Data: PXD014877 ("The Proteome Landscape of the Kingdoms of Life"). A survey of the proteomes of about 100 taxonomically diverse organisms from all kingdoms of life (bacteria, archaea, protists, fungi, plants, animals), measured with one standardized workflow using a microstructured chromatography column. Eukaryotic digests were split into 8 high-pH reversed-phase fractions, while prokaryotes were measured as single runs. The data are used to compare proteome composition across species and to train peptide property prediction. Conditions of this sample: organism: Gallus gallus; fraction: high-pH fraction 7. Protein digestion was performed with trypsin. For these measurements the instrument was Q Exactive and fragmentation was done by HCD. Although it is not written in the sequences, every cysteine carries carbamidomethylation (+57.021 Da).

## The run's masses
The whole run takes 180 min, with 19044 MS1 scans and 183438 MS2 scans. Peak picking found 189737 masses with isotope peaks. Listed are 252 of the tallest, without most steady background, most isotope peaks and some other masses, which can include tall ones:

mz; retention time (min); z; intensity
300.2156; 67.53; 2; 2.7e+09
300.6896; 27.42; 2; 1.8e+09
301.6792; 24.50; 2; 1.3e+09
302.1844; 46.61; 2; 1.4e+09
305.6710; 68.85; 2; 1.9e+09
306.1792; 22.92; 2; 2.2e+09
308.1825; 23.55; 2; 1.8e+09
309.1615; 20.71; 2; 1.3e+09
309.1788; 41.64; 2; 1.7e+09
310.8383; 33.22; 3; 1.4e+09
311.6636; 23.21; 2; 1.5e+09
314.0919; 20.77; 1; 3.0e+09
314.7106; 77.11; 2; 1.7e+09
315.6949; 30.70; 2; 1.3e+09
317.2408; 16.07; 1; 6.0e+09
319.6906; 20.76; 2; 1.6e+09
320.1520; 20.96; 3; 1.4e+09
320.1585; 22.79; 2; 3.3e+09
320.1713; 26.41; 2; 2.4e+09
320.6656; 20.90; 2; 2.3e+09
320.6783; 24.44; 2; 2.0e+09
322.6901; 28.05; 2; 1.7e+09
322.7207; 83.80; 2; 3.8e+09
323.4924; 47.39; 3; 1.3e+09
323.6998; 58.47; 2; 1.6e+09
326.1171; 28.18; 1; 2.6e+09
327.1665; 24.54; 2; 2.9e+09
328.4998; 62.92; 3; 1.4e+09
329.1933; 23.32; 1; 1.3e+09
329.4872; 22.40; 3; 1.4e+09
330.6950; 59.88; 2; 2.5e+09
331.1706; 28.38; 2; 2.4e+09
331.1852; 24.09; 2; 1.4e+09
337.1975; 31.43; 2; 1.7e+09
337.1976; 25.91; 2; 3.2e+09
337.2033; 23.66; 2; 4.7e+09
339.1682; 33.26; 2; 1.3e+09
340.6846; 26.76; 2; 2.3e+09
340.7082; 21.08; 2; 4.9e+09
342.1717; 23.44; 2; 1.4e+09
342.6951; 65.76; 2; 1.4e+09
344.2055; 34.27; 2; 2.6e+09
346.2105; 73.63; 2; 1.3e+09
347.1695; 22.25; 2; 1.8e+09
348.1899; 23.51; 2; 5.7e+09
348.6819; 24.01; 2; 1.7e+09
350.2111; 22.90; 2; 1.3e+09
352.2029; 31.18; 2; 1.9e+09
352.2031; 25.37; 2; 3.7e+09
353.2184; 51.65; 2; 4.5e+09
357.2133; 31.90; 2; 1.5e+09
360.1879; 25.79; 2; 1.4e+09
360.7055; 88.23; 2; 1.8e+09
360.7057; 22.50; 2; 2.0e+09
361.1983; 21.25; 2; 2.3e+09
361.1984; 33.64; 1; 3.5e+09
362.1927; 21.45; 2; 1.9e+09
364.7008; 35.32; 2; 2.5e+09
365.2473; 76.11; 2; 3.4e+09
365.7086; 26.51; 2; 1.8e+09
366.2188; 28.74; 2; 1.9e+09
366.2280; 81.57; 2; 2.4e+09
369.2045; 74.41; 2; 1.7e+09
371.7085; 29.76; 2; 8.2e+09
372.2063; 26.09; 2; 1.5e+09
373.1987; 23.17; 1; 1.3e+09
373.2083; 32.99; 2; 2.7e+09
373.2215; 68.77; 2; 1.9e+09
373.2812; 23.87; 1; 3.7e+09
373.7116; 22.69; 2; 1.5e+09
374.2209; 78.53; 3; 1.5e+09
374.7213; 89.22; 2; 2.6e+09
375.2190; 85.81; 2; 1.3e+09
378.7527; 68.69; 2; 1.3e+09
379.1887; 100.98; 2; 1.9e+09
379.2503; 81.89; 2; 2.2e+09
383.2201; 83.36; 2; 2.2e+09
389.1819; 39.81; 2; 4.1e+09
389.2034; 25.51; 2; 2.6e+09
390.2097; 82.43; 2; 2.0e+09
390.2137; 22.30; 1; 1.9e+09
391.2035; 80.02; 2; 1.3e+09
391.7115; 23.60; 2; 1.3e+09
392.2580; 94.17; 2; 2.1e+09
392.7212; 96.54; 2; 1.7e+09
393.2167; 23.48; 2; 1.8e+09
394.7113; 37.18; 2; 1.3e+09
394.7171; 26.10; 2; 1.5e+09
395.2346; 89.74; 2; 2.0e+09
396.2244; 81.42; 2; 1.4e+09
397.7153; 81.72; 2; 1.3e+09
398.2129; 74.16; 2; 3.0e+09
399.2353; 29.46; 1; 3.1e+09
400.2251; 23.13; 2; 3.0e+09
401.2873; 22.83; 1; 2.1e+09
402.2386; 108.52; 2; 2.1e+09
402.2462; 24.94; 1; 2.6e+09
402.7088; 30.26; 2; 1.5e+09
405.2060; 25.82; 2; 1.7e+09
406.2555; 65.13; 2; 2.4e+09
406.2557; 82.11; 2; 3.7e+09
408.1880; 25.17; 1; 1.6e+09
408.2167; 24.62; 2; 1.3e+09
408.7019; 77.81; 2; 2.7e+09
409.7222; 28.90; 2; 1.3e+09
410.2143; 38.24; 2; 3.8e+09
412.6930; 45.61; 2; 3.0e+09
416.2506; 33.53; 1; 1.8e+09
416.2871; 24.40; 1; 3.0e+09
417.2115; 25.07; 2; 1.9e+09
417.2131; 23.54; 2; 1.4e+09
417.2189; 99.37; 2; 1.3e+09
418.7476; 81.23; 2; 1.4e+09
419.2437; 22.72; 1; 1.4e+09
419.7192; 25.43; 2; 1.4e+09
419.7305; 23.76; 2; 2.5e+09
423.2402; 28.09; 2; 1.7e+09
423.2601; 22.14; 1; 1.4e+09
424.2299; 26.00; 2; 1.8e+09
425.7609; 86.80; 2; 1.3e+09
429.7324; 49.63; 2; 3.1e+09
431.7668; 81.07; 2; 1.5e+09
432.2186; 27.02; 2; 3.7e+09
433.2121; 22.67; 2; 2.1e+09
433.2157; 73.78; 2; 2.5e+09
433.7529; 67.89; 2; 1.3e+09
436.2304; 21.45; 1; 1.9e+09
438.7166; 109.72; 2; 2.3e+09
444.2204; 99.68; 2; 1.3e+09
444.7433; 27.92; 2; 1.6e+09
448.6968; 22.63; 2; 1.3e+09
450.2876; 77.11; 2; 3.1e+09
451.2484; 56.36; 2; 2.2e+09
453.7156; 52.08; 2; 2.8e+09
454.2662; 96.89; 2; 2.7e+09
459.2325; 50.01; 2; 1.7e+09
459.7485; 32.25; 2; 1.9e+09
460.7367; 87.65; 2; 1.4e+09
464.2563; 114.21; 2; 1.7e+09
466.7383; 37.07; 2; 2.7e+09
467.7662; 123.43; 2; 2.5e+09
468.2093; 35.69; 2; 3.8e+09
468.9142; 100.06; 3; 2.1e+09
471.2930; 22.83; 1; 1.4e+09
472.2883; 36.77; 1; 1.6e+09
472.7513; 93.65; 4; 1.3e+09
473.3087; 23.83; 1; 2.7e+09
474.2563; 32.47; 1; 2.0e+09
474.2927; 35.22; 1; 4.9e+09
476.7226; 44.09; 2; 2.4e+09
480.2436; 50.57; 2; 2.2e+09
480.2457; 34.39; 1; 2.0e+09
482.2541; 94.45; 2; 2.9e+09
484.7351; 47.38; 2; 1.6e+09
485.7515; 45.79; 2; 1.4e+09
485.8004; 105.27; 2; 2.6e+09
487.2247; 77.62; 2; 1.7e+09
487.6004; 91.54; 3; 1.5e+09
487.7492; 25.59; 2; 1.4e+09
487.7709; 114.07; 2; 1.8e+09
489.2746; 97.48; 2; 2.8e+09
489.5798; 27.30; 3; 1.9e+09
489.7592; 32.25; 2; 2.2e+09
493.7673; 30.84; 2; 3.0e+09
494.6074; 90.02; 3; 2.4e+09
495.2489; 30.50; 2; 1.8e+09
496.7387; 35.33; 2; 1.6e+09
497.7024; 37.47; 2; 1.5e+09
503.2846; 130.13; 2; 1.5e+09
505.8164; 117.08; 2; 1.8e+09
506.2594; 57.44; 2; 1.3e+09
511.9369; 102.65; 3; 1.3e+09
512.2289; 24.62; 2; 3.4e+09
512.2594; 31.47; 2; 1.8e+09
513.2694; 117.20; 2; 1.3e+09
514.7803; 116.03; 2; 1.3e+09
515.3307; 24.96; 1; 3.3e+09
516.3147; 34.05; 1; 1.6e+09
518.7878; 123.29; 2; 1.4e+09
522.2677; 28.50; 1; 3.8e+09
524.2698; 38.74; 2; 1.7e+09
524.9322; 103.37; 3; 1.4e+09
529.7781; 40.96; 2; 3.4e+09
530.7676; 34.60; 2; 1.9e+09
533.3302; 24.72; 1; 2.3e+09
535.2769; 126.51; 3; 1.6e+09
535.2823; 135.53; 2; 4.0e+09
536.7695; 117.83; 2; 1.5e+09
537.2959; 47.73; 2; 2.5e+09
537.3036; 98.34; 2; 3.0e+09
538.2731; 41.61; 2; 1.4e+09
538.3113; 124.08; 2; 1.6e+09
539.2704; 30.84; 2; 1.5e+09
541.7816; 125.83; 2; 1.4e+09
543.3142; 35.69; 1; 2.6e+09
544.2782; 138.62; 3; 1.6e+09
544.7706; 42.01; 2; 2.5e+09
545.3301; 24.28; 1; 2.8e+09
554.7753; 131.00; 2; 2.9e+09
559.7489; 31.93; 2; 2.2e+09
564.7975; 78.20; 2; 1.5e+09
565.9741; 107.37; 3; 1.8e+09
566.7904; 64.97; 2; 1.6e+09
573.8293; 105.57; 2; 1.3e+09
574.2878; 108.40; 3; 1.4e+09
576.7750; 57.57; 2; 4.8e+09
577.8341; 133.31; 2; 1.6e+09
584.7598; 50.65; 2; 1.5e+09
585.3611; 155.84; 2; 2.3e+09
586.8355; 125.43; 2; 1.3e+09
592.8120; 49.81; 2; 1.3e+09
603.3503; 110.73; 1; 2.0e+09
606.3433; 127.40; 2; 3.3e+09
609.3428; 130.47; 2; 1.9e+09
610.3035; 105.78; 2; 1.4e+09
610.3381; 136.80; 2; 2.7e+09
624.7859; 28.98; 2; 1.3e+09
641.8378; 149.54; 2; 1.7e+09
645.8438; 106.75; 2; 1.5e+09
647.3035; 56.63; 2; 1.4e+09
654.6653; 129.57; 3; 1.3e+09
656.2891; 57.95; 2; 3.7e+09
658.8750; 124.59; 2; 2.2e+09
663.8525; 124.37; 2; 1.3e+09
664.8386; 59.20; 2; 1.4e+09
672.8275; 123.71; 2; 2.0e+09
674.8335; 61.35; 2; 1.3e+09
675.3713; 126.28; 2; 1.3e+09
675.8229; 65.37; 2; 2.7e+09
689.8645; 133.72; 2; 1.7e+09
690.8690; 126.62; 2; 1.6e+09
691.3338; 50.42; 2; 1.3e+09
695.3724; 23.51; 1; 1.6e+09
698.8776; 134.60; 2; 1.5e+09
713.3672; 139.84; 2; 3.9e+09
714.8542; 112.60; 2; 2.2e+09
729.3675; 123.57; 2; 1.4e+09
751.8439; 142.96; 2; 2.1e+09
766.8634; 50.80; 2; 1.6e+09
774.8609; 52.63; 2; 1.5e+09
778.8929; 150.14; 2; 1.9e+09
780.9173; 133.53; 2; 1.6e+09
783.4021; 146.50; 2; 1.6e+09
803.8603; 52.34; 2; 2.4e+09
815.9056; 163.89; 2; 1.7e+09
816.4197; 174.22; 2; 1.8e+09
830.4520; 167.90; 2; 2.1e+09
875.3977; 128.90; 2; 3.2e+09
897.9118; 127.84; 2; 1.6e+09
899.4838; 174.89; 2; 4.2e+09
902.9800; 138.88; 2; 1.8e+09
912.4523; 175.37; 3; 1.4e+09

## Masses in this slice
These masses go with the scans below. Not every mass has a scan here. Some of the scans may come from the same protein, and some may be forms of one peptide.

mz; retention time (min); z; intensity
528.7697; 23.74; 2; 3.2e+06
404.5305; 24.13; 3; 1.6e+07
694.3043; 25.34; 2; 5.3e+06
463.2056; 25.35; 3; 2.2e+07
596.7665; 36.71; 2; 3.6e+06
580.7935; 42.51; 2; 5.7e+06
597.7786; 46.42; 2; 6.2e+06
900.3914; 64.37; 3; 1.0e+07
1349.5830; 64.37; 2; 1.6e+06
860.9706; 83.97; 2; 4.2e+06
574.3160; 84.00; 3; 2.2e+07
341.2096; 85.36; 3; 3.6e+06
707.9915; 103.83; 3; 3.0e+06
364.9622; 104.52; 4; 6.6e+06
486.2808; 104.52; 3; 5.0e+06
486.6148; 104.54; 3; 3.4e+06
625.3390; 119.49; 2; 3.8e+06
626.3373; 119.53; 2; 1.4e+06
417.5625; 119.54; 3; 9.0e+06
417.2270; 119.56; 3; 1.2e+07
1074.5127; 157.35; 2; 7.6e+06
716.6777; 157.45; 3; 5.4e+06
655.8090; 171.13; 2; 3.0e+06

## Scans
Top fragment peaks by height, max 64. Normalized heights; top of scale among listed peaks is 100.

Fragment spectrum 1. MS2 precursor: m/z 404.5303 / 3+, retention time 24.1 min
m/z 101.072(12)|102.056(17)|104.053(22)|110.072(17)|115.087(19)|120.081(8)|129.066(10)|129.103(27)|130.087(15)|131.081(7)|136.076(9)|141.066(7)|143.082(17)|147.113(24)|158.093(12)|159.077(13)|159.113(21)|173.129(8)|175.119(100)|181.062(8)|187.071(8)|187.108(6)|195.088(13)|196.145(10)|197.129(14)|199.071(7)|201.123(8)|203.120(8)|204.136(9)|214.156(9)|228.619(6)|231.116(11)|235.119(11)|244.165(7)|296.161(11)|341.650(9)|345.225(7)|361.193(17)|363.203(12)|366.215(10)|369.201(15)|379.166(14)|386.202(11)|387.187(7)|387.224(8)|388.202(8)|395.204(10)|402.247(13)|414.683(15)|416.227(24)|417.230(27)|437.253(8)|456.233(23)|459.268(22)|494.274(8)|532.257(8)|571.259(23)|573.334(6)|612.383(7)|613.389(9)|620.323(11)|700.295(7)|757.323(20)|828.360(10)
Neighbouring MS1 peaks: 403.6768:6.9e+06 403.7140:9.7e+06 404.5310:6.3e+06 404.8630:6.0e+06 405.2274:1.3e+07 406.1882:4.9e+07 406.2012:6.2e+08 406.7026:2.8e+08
Assignments: y1 (175.12) | y3 (369.20) | y4 (456.23) | y4++ (228.62) | y5 (571.26) | y7 (757.32) | y7++ (379.17) | y8 (828.36) | y8++ (414.68) | y1-NH3 (158.09) | y6-H2O++ (341.65) | b3-NH3 (296.16) | b4-H2O (366.22) | b5-H2O (437.25) | b6-H2O (494.27) | a1 (101.07) | a2 (214.16) | imm E (102.06) | imm H (110.07)
Best hit: QLAAAGEDSGHR
Certainty: almost certain, 99%
Other candidates: none

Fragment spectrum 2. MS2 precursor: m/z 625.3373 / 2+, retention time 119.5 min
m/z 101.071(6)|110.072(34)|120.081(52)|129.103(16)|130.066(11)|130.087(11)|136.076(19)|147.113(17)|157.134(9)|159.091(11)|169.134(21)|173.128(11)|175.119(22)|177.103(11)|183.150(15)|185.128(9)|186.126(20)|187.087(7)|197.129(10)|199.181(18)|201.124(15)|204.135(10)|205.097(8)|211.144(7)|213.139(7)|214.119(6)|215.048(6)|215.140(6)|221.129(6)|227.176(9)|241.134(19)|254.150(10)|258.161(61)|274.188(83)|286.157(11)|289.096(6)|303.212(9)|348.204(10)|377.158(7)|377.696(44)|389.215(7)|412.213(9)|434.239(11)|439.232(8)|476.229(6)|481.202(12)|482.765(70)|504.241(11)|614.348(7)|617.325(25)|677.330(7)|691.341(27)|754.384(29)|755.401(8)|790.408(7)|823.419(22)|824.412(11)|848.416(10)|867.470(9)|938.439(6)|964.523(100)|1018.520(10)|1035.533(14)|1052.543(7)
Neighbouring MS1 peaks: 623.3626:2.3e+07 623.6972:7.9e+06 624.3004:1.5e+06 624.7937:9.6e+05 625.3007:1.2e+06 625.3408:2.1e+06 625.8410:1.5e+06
Assignments: y1 (175.12) | y2 (274.19) | y3 (389.22) | y4 (504.24) | y5 (617.33) | y6 (754.38) | y6++ (377.70) | y7 (867.47) | y7++ (434.24) | y8 (964.52) | y8++ (482.77) | b2 (286.16) | a2 (258.16) | int VP-CO (169.13) | int PL-CO (183.15) | int VP (197.13) | int PL (211.14) | int PLH (348.20) | int HLDD (481.20) | int PLHLDD (691.34) | imm H (110.07) | imm W (159.09)
Best hit: WVPLHLDDVR
Certainty: almost certain, 99%
Other candidates: none

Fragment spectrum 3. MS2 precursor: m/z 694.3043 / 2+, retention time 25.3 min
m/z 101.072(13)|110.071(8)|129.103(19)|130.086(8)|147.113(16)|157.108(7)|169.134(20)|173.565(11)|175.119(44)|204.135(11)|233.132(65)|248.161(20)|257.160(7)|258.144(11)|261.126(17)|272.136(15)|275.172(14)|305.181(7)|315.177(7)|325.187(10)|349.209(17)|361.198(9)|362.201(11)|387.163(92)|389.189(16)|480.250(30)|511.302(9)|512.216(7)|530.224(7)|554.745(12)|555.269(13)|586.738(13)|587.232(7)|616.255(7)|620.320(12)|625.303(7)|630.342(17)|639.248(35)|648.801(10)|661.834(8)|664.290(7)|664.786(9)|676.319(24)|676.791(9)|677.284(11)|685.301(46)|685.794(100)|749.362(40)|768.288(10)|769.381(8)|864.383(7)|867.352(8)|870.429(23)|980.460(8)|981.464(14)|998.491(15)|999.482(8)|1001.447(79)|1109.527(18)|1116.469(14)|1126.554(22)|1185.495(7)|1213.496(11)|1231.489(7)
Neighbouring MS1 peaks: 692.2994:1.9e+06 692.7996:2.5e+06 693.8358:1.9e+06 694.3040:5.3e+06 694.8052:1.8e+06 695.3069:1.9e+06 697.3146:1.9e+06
Assignments: y1 (175.12) | y5 (620.32) | y6 (749.36) | y7 (864.38) | y8 (1001.45) | y9 (1116.47) | y10++ (616.26) | b2 (272.14) | b3 (387.16) | b5 (639.25) | b6 (768.29) | b7 (867.35) | b10 (1213.50) | y1-H2O (157.11) | y2-NH3 (257.16) | a10 (1185.50) | p-H2O++ (685.30) | p-NH3++ (685.79) | imm H (110.07)
Best hit: RDDHDEVCSVR
Certainty: almost certain, 99%
Other candidates: none

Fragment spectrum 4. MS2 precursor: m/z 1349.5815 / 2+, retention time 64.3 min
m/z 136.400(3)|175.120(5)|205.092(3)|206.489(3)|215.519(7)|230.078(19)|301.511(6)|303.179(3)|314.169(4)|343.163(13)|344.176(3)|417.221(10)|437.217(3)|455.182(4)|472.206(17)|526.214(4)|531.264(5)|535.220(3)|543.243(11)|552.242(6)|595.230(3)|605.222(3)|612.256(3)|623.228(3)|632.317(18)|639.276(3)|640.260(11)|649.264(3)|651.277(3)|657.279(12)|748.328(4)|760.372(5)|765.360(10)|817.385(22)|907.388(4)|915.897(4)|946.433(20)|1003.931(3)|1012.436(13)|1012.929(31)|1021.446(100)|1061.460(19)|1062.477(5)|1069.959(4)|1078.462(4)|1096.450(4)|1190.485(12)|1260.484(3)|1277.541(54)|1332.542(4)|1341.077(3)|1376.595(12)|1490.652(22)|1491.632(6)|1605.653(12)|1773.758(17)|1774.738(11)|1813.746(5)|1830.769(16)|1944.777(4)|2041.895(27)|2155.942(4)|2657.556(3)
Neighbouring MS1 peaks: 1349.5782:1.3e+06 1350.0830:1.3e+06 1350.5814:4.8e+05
Assignments: y1 (175.12) | y2 (303.18) | y3 (417.22) | y4 (531.26) | y5 (632.32) | y6 (760.37) | y7 (817.39) | y8 (946.43) | y9 (1061.46) | y10 (1190.49) | y11 (1277.54) | y12 (1376.60) | y13 (1490.65) | y14 (1605.65) | y16 (1773.76) | y17 (1830.77) | y17++ (915.90) | y19 (2041.90) | y19++ (1021.45) | y20 (2155.94) | y20++ (1078.46) | b2 (230.08) | b3 (343.16) | b4 (472.21) | b5 (543.24) | b6 (657.28) | y11-NH3 (1260.48) | y17-NH3 (1813.75) | y19-H2O++ (1012.44) | y19-NH3++ (1012.93) | y20-NH3++ (1069.96) | b4-NH3 (455.18) | b5-NH3 (526.21) | b6-H2O (639.28) | b6-NH3 (640.26) | b9-H2O (907.39) | b15-NH3 (1491.63) | p-NH3++ (1341.08) | int LEA (314.17) | int PNGPA (437.22) | int PNGPAD (552.24)
Best hit: DNLEANPNGPADNVSEDEGQTNNQR
Certainty: almost certain, 99%
Other candidates: none

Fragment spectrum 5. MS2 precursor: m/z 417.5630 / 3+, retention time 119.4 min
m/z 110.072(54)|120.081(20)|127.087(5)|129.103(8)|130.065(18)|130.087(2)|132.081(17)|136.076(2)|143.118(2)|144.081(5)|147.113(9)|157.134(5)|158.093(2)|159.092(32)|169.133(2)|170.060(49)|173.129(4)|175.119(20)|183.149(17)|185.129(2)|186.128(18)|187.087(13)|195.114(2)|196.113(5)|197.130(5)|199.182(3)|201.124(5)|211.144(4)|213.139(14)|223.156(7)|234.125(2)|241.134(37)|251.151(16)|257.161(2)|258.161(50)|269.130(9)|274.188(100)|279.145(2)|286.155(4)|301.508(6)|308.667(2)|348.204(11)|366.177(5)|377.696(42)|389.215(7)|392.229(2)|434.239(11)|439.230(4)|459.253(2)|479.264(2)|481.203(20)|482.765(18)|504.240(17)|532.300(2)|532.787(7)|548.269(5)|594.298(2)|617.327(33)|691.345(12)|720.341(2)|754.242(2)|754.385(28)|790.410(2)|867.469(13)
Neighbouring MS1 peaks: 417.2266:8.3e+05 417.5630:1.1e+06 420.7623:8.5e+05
Assignments: y1 (175.12) | y2 (274.19) | y3 (389.22) | y3++ (195.11) | y4 (504.24) | y5 (617.33) | y6 (754.39) | y6++ (377.70) | y7 (867.47) | y7++ (434.24) | y8++ (482.77) | y9++ (532.30) | b2 (286.16) | y1-NH3 (158.09) | y2-NH3 (257.16) | a2 (258.16) | int VP-CO (169.13) | int PL-CO (183.15) | int VP (197.13) | int PL (211.14) | int LH-CO (223.16) | int LH (251.15) | int PLH (348.20) | int HLD (366.18) | int LHLD (479.26) | int HLDD (481.20) | int PLHLDD (691.35) | imm H (110.07) | imm W (159.09)
Best hit: WVPLHLDDVR at M+1
Certainty: almost certain, 99%
Other candidates: none

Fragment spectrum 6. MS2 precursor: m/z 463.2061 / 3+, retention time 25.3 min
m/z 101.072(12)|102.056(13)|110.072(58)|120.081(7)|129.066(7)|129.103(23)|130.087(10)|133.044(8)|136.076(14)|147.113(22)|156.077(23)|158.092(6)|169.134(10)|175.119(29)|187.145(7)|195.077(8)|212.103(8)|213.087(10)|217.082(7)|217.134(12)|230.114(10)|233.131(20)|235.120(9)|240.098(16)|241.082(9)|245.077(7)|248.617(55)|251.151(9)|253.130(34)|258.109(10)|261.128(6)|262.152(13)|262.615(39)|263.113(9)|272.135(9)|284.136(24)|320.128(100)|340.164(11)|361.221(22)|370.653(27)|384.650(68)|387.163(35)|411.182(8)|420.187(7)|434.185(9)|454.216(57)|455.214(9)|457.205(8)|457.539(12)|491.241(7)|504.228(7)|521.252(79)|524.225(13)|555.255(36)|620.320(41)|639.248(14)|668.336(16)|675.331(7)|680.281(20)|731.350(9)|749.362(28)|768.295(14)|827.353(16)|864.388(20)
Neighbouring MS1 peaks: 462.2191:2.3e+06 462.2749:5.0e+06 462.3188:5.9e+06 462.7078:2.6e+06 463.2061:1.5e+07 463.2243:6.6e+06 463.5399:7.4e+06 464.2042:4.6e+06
Same neutral mass as scan 3, at another charge and at about the same time. Recurring here: that scan's b2, b3, b5, b6, y1, y5, y6 and y7.
Assignments: y1 (175.12) | y3 (361.22) | y4 (521.25) | y4++ (261.13) | y5 (620.32) | y6 (749.36) | y7 (864.39) | b2 (272.14) | b3 (387.16) | b4 (524.23) | b4++ (262.62) | b5 (639.25) | b5++ (320.13) | b6 (768.30) | b6++ (384.65) | b7++ (434.19) | y1-NH3 (158.09) | y4-NH3 (504.23) | y6-H2O (731.35) | p-H2O+++ (457.21) | int DE-CO (217.08) | int DE (245.08) | imm E (102.06) | imm H (110.07) | imm C(cam) (133.04) | p-H2O+++ 13C (457.54)
Best hit: RDDHDEVCSVR
Certainty: almost certain, 99%
Other candidates: none

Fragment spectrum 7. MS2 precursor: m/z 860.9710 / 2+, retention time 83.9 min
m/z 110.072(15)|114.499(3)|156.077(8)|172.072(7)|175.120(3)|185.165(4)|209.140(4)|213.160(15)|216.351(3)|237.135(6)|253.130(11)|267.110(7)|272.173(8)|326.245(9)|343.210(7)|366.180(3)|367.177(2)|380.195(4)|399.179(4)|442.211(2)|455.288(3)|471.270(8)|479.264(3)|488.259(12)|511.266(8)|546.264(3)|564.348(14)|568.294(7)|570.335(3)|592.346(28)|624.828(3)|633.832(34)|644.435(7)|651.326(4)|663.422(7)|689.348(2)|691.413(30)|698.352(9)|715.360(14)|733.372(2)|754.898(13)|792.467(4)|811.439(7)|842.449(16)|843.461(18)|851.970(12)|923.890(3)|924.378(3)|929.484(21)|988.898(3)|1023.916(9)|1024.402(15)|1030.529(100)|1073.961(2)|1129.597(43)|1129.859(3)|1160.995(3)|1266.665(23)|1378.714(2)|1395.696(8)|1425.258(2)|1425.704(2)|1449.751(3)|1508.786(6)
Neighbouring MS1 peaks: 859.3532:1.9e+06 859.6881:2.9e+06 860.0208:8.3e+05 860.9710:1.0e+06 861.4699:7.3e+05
Assignments: y1 (175.12) | y2 (272.17) | y3 (343.21) | y4 (471.27) | y5 (570.34) | y8 (842.45) | y9 (929.48) | y10 (1030.53) | y11 (1129.60) | y12 (1266.67) | y12++ (633.83) | y13 (1395.70) | y13++ (698.35) | y14 (1508.79) | y14++ (754.90) | y15++ (811.44) | b2 (213.16) | b3 (326.25) | b4 (455.29) | b5 (592.35) | b6 (691.41) | b7 (792.47) | y12-H2O++ (624.83) | y13-H2O++ (689.35) | a2 (185.17) | a5 (564.35) | a6 (663.42) | p-H2O++ (851.97) | int GN (172.07) | int HV-CO (209.14) | int HV (237.14) | int EH (267.11) | int EHV (366.18) | int LEH (380.20) | int LEHV (479.26) | imm H (110.07)
Best hit: VLLEHVTSGNTVQAPR
Certainty: almost certain, 99%
Other candidates: none

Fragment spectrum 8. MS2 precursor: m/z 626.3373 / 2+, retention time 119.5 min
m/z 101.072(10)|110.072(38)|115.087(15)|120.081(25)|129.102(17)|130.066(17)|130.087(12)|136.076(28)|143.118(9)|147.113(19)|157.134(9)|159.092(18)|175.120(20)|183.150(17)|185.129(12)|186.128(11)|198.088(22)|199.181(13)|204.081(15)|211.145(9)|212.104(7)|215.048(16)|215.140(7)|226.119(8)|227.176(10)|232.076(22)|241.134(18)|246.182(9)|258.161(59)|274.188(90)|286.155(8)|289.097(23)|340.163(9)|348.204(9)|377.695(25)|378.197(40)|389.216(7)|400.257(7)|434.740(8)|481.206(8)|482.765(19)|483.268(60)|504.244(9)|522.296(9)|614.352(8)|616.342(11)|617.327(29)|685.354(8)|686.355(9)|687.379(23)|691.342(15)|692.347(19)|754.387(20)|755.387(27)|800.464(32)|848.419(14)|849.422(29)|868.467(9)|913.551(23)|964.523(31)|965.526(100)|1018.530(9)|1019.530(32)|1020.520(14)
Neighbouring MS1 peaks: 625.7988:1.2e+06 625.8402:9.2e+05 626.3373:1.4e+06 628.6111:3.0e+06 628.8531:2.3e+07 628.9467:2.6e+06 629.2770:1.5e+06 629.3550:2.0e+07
Assignments: y1 (175.12) | y2 (274.19) | y3 (389.22) | y4 (504.24) | y5 (617.33) | y6 (754.39) | y6++ (377.70) | y8 (964.52) | y8++ (482.77) | b2 (286.16) | a2 (258.16) | int PLH (348.20) | int HLDD (481.21) | int PLHLDD (691.34) | imm H (110.07) | imm W (159.09) | y6++ 13C (378.20) | y8++ 13C (483.27) | int PLHLDD 13C (692.35) | y6 13C (755.39) | y8 13C (965.53)
Best hit: WVPLHLDDVR at M+2
Certainty: highly likely, 90%
Other candidates: none

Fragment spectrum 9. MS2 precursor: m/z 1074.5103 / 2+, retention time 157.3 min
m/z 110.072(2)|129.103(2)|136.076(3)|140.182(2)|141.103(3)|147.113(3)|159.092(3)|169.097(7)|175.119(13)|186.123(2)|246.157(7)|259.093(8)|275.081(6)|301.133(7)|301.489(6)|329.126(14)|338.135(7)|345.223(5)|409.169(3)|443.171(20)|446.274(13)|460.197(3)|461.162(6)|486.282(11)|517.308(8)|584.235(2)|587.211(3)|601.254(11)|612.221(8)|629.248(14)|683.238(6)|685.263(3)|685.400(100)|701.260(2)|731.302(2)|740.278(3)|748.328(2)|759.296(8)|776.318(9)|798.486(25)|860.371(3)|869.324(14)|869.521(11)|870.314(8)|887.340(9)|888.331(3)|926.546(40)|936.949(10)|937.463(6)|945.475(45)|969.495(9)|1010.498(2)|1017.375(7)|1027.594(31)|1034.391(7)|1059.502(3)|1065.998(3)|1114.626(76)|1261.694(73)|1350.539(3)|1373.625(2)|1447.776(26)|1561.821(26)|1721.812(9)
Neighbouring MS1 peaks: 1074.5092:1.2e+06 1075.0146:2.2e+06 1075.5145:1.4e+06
Assignments: y1 (175.12) | y2 (246.16) | y3 (345.22) | y4 (446.27) | y5 (517.31) | y7 (685.40) | y8 (798.49) | y9 (869.52) | y10 (926.55) | y11 (1027.59) | y12 (1114.63) | y13 (1261.69) | y14 (1447.78) | y15 (1561.82) | y18++ (945.48) | b2 (259.09) | b5 (587.21) | b6 (701.26) | b7 (887.34) | b8 (1034.39) | b12 (1350.54) | y18-NH3++ (936.95) | b3-H2O (338.14) | b4-H2O (409.17) | b6-H2O (683.24) | b7-H2O (869.32) | b7-NH3 (870.31) | b8-NH3 (1017.38) | p-NH3++ (1066.00) | int PA-CO (141.10) | int PA (169.10) | int CN (275.08) | int NW (301.13) | int PAC (329.13) | int PACN (443.17) | int CNW (461.16) | int PACNW (629.25) | int PACNWF (776.32) | imm W (159.09)
Best hit: EEPACNWFSTGALPAATVAR
Certainty: almost certain, 99%
Other candidates: none

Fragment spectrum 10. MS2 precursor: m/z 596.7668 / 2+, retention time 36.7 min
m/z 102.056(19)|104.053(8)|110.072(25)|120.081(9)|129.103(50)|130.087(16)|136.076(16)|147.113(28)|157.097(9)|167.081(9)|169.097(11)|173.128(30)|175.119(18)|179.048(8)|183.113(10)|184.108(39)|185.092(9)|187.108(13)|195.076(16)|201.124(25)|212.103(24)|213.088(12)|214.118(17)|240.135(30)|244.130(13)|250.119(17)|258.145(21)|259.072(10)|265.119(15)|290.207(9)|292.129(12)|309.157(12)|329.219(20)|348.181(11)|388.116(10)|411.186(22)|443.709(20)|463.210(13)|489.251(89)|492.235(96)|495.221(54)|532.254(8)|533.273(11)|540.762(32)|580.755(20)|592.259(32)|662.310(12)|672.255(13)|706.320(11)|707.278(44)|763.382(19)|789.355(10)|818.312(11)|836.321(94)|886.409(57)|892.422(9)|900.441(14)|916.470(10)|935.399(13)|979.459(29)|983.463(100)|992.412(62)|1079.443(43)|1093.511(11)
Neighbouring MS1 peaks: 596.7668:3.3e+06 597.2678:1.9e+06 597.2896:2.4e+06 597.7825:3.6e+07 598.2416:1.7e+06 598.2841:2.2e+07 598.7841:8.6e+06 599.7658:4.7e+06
Assignments: y1 (175.12) | y3 (463.21) | y4 (592.26) | y5 (707.28) | y6 (836.32) | y7 (935.40) | y8 (992.41) | y9 (1079.44) | b2 (201.12) | b3 (258.15) | y6-H2O (818.31) | b2-H2O (183.11) | b3-H2O (240.14) | a2 (173.13) | int SGV (244.13) | imm E (102.06)
Best hit: LSGVEDECQR
Certainty: almost certain, 99%
Other candidates: none

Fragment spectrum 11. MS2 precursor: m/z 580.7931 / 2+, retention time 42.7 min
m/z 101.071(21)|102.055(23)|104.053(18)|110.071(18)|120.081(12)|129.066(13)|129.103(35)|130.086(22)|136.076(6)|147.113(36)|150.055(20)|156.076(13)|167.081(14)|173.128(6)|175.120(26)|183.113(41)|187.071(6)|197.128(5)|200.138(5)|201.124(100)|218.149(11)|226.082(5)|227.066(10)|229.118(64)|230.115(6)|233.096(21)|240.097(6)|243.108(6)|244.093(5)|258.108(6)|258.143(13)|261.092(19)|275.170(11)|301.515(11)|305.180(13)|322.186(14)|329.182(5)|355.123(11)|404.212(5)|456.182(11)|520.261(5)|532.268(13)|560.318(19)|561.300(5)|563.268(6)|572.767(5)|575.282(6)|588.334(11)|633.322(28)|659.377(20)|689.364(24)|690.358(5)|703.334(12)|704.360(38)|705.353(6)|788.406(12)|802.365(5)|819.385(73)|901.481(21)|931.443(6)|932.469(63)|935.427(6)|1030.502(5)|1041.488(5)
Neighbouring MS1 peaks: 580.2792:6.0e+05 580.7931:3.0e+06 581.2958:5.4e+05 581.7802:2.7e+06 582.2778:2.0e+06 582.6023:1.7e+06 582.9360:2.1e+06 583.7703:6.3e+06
Assignments: y1 (147.11) | y2 (275.17) | y3 (404.21) | y4 (532.27) | y5 (633.32) | y6 (704.36) | y7 (819.39) | y8 (932.47) | b2 (229.12) | y1-H2O (129.10) | y1-NH3 (130.09) | y2-NH3 (258.14) | y7-NH3 (802.37) | a1 (102.06) | a2 (201.12) | int DA (187.07) | int TQ (230.12) | int QE-H2O (240.10) | int QE (258.11) | imm Q (101.07)
Best hit: EVLDATQEQK
Certainty: almost certain, 99%
Other candidates: none

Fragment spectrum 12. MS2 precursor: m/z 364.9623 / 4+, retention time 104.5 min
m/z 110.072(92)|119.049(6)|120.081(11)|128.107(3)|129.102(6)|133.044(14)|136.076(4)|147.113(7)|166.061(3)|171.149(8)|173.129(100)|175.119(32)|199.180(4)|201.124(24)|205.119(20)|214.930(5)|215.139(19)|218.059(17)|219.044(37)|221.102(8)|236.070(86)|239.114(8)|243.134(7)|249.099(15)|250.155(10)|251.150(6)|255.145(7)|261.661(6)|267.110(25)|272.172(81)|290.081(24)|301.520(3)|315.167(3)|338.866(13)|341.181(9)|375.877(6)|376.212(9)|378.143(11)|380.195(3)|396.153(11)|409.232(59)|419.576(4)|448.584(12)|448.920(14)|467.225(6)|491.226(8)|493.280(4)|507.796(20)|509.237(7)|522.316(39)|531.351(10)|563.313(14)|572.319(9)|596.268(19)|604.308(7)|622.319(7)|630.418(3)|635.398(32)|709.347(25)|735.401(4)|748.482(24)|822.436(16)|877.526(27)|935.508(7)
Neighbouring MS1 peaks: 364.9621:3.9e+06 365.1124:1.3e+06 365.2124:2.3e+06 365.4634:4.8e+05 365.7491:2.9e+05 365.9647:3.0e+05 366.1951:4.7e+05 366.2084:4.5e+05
Assignments: y1 (175.12) | y2 (272.17) | y3 (409.23) | y3++ (205.12) | y4 (522.32) | y4++ (261.66) | y5 (635.40) | y6 (748.48) | y7 (877.53) | y8++ (507.80) | y8+++ (338.87) | y9++ (572.32) | y10+++ (419.58) | y11+++ (448.58) | b2 (201.12) | b6 (709.35) | b7 (822.44) | y2-NH3 (255.15) | y9-H2O++ (563.31) | a2 (173.13) | int LE-CO (215.14) | int EH-CO (239.11) | int LE (243.13) | int EH-H2O (249.10) | int LH (251.15) | int EH (267.11) | int EHE-H2O (378.14) | int LEH (380.20) | int EHE (396.15) | int SLEH (467.23) | int HEIL (493.28) | int LEHE (509.24) | imm H (110.07) | y11+++ 13C (448.92)
Best hit: ISLEHEILLHPR
Certainty: almost certain, 99%
Other candidates: none

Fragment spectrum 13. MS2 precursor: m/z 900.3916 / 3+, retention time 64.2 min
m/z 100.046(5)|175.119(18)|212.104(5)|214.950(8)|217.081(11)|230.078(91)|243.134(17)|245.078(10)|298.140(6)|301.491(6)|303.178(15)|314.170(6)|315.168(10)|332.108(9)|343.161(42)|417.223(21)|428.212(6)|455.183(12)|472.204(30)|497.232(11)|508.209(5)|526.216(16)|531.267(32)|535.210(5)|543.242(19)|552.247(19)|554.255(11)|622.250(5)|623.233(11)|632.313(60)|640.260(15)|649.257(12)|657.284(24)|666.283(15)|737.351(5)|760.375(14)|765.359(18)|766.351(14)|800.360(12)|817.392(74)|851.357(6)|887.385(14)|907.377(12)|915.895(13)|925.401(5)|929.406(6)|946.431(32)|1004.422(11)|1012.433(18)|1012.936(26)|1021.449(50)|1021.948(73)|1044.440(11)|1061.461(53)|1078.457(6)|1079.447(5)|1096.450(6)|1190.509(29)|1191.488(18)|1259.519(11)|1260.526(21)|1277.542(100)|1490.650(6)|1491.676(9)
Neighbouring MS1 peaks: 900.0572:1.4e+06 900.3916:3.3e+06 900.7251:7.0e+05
Assignments: y1 (175.12) | y2 (303.18) | y3 (417.22) | y4 (531.27) | y5 (632.31) | y6 (760.38) | y7 (817.39) | y8 (946.43) | y9 (1061.46) | y10 (1190.51) | y11 (1277.54) | y13 (1490.65) | y16++ (887.39) | y17++ (915.90) | y19++ (1021.45) | y20++ (1078.46) | b2 (230.08) | b3 (343.16) | b4 (472.20) | b5 (543.24) | b6 (657.28) | b9 (925.40) | y7-NH3 (800.36) | y8-NH3 (929.41) | y9-NH3 (1044.44) | y11-H2O (1259.52) | y11-NH3 (1260.53) | y19-H2O++ (1012.43) | y19-NH3++ (1012.94) | b4-NH3 (455.18) | b5-NH3 (526.22) | b6-NH3 (640.26) | b8-NH3 (851.36) | b12-NH3 (1191.49) | a3 (315.17) | int NP (212.10) | int SE (217.08) | int LE (243.13) | int ED (245.08) | int LEA (314.17) | int SED (332.11) | int NLEA (428.21) | y19++ 13C (1021.95)
Best hit: DNLEANPNGPADNVSEDEGQTNNQR at M+1
Certainty: almost certain, 99%
Other candidates: none

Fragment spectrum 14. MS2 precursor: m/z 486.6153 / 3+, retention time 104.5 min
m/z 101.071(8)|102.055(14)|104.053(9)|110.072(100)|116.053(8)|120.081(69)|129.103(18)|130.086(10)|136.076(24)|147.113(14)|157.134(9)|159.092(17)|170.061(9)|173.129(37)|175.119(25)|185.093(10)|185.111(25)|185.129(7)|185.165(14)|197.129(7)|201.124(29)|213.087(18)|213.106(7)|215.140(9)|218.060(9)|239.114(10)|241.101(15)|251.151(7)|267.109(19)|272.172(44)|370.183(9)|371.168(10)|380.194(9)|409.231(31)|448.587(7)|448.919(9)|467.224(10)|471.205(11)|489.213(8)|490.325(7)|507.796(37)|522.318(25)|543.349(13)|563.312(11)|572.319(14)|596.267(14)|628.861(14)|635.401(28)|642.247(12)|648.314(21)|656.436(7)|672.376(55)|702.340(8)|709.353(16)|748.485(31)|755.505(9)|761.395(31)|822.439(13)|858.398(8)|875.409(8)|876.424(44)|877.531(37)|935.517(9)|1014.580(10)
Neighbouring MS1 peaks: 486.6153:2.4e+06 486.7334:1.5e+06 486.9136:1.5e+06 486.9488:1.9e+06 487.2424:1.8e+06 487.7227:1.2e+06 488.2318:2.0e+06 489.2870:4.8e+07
Assignments: y1 (175.12) | y2 (272.17) | y3 (409.23) | y4 (522.32) | y5 (635.40) | y6 (748.49) | y7 (877.53) | y8 (1014.58) | y8++ (507.80) | y9++ (572.32) | y10++ (628.86) | y11++ (672.38) | y11+++ (448.59) | b2 (201.12) | b6 (709.35) | b7 (822.44) | b8 (935.52) | y9-H2O++ (563.31) | a2 (173.13) | int EH-CO (239.11) | int LH (251.15) | int EH (267.11) | int LEH (380.19) | int SLEH (467.22) | imm E (102.06) | imm H (110.07) | y11+++ 13C (448.92)
Best hit: ISLEHEILLHPR at M+1
Certainty: almost certain, 99%
Other candidates: none

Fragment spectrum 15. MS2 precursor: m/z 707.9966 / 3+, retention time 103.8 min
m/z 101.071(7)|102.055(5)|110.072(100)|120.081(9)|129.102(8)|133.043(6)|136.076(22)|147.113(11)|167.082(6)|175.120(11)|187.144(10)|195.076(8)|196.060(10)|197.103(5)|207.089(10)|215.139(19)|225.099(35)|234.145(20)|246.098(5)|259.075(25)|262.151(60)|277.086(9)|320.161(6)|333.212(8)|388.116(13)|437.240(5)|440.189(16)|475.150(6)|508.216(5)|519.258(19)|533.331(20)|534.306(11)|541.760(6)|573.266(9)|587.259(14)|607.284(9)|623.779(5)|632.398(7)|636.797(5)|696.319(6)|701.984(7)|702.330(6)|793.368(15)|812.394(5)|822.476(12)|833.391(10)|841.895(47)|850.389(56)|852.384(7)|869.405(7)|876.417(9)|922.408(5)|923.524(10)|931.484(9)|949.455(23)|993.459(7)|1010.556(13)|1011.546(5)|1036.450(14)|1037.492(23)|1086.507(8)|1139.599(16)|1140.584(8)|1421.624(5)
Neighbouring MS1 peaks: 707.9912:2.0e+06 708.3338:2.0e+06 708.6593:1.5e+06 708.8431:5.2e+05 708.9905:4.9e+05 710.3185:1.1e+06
Assignments: y1 (175.12) | y2 (262.15) | y4 (508.22) | y5 (607.28) | y6 (793.37) | y7 (850.39) | y8 (949.46) | y9 (1086.51) | y10++ (623.78) | y14++ (841.90) | b2 (225.10) | b4 (440.19) | b8 (876.42) | b9 (1036.45) | b10++ (587.26) | b11++ (636.80) | y4-NH3++ (246.10) | y14-NH3++ (833.39) | b2-H2O (207.09) | b16-NH3++ (922.41) | a2 (197.10) | p-H2O+++ (701.98) | int PPLE (437.24) | imm E (102.06) | imm H (110.07) | imm C(cam) (133.04)
Best hit: HSTNPPLECHVGWVMDSR
Certainty: highly likely, 90%
Other candidates: none

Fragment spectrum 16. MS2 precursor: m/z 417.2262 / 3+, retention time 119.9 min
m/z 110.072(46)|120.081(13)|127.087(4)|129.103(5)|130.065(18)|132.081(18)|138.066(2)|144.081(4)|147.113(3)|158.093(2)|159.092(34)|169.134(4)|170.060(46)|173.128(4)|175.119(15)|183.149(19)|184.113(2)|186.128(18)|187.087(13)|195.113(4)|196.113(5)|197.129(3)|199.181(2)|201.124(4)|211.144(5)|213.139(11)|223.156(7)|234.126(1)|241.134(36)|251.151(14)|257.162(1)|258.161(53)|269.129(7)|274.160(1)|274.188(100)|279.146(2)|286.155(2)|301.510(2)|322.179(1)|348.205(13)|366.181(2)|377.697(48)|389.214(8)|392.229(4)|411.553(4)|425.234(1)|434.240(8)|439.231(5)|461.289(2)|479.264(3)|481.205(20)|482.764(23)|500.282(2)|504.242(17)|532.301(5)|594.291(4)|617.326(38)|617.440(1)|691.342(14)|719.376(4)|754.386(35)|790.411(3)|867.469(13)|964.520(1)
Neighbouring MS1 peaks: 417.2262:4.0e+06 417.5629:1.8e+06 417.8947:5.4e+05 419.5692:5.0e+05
Same neutral mass as scan 2, at another charge and at about the same time. The peaks in common include that scan's y4, y5, y6, y6++, y7, y7++, y8 and y8++.
Assignments: y1 (175.12) | y2 (274.19) | y3 (389.21) | y3++ (195.11) | y4 (504.24) | y5 (617.33) | y6 (754.39) | y6++ (377.70) | y7 (867.47) | y7++ (434.24) | y8 (964.52) | y8++ (482.76) | y8+++ (322.18) | y9++ (532.30) | b2 (286.16) | y1-NH3 (158.09) | y2-NH3 (257.16) | y7-H2O++ (425.23) | a2 (258.16) | p-NH3+++ (411.55) | int VP-CO (169.13) | int PL-CO (183.15) | int VP (197.13) | int PL (211.14) | int LH-CO (223.16) | int LH (251.15) | int PLH (348.21) | int PLHL (461.29) | int LHLD (479.26) | int HLDD (481.21) | int PLHLDD (691.34) | imm H (110.07) | imm W (159.09)
Best hit: WVPLHLDDVR
Certainty: almost certain, 99%
Other candidates: none

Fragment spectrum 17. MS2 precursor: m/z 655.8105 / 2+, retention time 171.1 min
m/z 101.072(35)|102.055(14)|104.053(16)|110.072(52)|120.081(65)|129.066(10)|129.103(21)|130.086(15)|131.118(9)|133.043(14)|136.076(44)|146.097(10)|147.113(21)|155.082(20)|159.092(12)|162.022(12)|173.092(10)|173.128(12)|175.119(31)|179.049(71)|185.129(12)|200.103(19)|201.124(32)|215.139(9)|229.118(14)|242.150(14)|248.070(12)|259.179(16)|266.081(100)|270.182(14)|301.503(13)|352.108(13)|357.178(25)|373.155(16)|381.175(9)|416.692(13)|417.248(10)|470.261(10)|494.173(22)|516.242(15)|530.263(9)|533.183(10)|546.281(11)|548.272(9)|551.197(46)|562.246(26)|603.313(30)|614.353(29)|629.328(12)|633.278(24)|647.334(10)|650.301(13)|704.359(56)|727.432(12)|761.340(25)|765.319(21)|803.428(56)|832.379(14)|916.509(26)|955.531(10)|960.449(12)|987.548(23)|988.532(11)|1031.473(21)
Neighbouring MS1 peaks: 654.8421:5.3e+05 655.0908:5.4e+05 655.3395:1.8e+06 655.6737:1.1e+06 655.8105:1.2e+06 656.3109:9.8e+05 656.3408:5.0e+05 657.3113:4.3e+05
Assignments: y1 (179.05) | y2 (266.08) | y4 (494.17) | y5 (551.20) | b3 (270.18) | b4 (417.25) | b6 (647.33) | y2-H2O (248.07) | y5-H2O (533.18) | b6-H2O (629.33) | a2 (129.10) | int GPMS (373.16) | imm E (102.06) | imm M (104.05) | imm F (120.08) | imm C(cam) (133.04)
Best hit: VGLFTEIGPMSC
Certainty: almost certain, 99%
Other candidates: none

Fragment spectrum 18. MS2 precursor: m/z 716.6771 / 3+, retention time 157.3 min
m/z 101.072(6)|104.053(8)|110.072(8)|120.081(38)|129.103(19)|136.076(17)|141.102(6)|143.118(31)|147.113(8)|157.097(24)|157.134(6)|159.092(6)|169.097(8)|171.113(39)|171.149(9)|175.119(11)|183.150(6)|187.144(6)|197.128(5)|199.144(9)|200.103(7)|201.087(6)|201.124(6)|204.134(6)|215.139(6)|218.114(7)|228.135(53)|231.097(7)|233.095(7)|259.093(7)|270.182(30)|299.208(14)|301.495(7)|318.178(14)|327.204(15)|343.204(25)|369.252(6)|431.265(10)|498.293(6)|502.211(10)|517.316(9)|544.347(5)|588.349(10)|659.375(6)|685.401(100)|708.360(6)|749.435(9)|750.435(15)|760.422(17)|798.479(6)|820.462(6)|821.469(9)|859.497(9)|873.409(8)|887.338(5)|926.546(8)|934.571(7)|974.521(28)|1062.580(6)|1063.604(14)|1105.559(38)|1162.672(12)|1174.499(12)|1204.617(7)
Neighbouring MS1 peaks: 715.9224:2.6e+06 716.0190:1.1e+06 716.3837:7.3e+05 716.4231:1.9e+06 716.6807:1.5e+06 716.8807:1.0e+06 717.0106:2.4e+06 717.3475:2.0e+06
Same neutral mass as scan 9, at another charge and at about the same time. Shared peaks include that scan's b2, b7, y1, y5, y7, y8 and y10.
Assignments: y1 (175.12) | y5 (517.32) | y6 (588.35) | y7 (685.40) | y7++ (343.20) | y8 (798.48) | y10 (926.55) | b2 (259.09) | b7 (887.34) | a2 (231.10) | imm F (120.08) | imm W (159.09)
Best hit: EEPACNWFSTGALPAATVAR
Certainty: highly likely, 90%
Other candidates: none

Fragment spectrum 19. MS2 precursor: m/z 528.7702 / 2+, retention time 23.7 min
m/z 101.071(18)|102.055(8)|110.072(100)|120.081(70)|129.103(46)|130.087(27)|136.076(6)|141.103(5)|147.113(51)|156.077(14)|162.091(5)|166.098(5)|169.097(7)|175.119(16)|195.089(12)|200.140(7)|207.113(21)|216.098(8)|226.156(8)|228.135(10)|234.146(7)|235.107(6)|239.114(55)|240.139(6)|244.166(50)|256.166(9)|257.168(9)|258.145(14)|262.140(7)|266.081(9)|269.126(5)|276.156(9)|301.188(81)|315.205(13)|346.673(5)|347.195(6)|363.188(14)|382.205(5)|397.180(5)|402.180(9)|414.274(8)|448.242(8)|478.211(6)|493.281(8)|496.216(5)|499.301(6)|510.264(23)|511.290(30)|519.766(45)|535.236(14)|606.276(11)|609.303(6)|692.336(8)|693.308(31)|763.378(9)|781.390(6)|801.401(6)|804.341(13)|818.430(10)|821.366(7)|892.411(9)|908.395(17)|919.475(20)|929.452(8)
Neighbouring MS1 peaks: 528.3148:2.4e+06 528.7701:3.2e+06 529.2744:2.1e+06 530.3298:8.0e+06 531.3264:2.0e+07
Assignments: y1 (147.11) | y2 (276.16) | y3 (347.20) | y4 (448.24) | y7 (818.43) | y8 (919.48) | b2 (239.11) | b4 (496.22) | b5 (609.30) | b7 (781.39) | y1-H2O (129.10) | y1-NH3 (130.09) | y2-H2O (258.15) | y7-NH3 (801.40) | b4-H2O (478.21) | b6-H2O (692.34) | b6-H2O++ (346.67) | b7-H2O (763.38) | b8-H2O (892.41) | p-H2O++ (519.77) | imm Q (101.07) | imm E (102.06) | imm H (110.07)
Best hit: HTQELTAEK
Certainty: almost certain, 99%
Other candidates: none

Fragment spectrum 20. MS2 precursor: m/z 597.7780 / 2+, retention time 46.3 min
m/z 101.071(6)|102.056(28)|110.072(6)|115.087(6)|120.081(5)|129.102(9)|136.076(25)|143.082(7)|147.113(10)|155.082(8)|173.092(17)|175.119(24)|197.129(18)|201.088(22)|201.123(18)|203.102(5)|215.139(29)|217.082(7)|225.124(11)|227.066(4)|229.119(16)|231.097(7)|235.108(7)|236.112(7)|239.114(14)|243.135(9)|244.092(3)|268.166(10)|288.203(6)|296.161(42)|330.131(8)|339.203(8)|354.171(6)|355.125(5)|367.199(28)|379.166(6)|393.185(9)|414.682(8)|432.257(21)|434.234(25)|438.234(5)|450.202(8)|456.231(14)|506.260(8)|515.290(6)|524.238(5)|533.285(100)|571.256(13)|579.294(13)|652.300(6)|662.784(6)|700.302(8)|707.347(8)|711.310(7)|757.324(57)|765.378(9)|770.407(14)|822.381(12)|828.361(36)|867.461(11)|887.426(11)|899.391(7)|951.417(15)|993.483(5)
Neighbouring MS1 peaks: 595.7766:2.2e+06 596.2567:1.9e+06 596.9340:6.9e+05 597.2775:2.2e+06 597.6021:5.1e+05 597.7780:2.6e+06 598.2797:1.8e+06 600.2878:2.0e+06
Compared with scan 1, the neutral mass is about 17.03 Da lighter. The peaks in common include that scan's y1, y4, y5, y7, y7++, y8 and y8++.
Assignments: y1 (175.12) | y4 (456.23) | y5 (571.26) | y6 (700.30) | y7 (757.32) | y7++ (379.17) | y8 (828.36) | y8++ (414.68) | y9 (899.39) | y9++ (450.20) | b2 (225.12) | b3 (296.16) | b4 (367.20) | b5 (438.23) | a2 (197.13) | a3 (268.17) | a4 (339.20) | imm Q (101.07) | imm E (102.06) | imm H (110.07)
Best hit: [Gln->pyro-Glu]-QLAAAGEDSGHR
Certainty: almost certain, 99%
Other candidates: none

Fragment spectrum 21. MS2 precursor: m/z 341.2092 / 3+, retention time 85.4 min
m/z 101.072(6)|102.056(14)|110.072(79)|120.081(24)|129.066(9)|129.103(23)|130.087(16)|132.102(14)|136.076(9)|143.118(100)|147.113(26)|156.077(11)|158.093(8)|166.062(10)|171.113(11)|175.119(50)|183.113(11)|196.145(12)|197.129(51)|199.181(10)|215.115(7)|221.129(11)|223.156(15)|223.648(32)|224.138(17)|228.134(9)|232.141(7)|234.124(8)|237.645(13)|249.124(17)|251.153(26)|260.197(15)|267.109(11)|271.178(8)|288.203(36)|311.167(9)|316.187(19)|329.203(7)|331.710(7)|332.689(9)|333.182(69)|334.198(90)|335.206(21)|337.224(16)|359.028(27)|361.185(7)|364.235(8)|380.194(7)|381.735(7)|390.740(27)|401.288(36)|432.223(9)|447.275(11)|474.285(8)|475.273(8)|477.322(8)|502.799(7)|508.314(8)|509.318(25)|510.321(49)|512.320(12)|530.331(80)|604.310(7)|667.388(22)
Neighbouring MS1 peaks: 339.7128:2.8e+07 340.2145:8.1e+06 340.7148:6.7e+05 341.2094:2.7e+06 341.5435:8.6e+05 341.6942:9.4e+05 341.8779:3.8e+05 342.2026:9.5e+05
Assignments: y1 (175.12) | y2 (288.20) | y3 (401.29) | y4 (530.33) | y5 (667.39) | y5++ (334.20) | y6++ (390.74) | y1-NH3 (158.09) | y2-NH3 (271.18) | y4-H2O (512.32) | y6-H2O++ (381.74) | b2-H2O (224.14) | b3-H2O (337.22) | b4-H2O (474.29) | b4-H2O++ (237.65) | b5-NH3 (604.31) | a1 (101.07) | p-H2O+++ (335.21) | int LH-CO (223.16) | int LH (251.15) | int HE (267.11) | int LLH (364.24) | int LHE (380.19) | imm E (102.06) | imm H (110.07)
Best hit: QLLHEIIR
Certainty: highly likely, 95%
Other candidates: none

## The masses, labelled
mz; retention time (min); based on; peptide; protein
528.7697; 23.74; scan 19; HTQELTAEK; SASS6
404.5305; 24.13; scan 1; QLAAAGEDSGHR; LARP1B
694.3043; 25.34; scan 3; RDDHDEVCSVR; LARP1B
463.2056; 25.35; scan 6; RDDHDEVCSVR; LARP1B
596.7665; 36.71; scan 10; LSGVEDECQR; SASS6
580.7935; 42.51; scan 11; EVLDATQEQK; SASS6
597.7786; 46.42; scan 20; [Gln->pyro-Glu]-QLAAAGEDSGHR; LARP1B
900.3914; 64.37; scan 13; DNLEANPNGPADNVSEDEGQTNNQR at M+1; LARP1B
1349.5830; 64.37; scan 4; DNLEANPNGPADNVSEDEGQTNNQR; LARP1B
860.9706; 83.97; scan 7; VLLEHVTSGNTVQAPR; LARP1B
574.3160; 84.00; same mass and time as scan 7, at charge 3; VLLEHVTSGNTVQAPR; LARP1B
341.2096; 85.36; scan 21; QLLHEIIR; ANGPTL2 (or a close relative)
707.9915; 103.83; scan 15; HSTNPPLECHVGWVMDSR; LARP1B
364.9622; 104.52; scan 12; ISLEHEILLHPR; polr2g
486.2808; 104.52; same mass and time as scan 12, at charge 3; ISLEHEILLHPR; polr2g
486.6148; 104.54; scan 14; ISLEHEILLHPR at M+1; polr2g
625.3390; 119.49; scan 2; WVPLHLDDVR; LARP1B
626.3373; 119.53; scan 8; WVPLHLDDVR at M+2; LARP1B
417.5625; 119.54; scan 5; WVPLHLDDVR at M+1; LARP1B
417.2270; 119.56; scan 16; WVPLHLDDVR; LARP1B
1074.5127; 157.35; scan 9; EEPACNWFSTGALPAATVAR; LARP1B
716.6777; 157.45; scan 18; EEPACNWFSTGALPAATVAR; LARP1B
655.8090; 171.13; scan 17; VGLFTEIGPMSC; polr2g

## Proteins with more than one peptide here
- Scans 1, 2, 3, 4, 5, 6, 7, 8, 9, 13, 15, 16, 18 and 20: 7 peptides of La ribonucleoprotein 1B (LARP1B, A0A8V0XQK3). These scans cover residues 162-186, 194-203, 245-255, 671-690, 747-764, 966-977 and 994-1009 of its 1027 residues.
- Scans 10, 11 and 19: 3 peptides of Spindle assembly abnormal protein 6 homolog (SASS6, Q5ZMV2). These scans cover residues 215-223, 287-296 and 348-357 of its 640 residues.
- Scans 12, 14 and 17: 2 peptides of DNA-directed RNA polymerase II subunit RPB7 (polr2g, Q7ZW41, Danio rerio). These scans cover residues 5-16 and 95-106 of its 172 residues.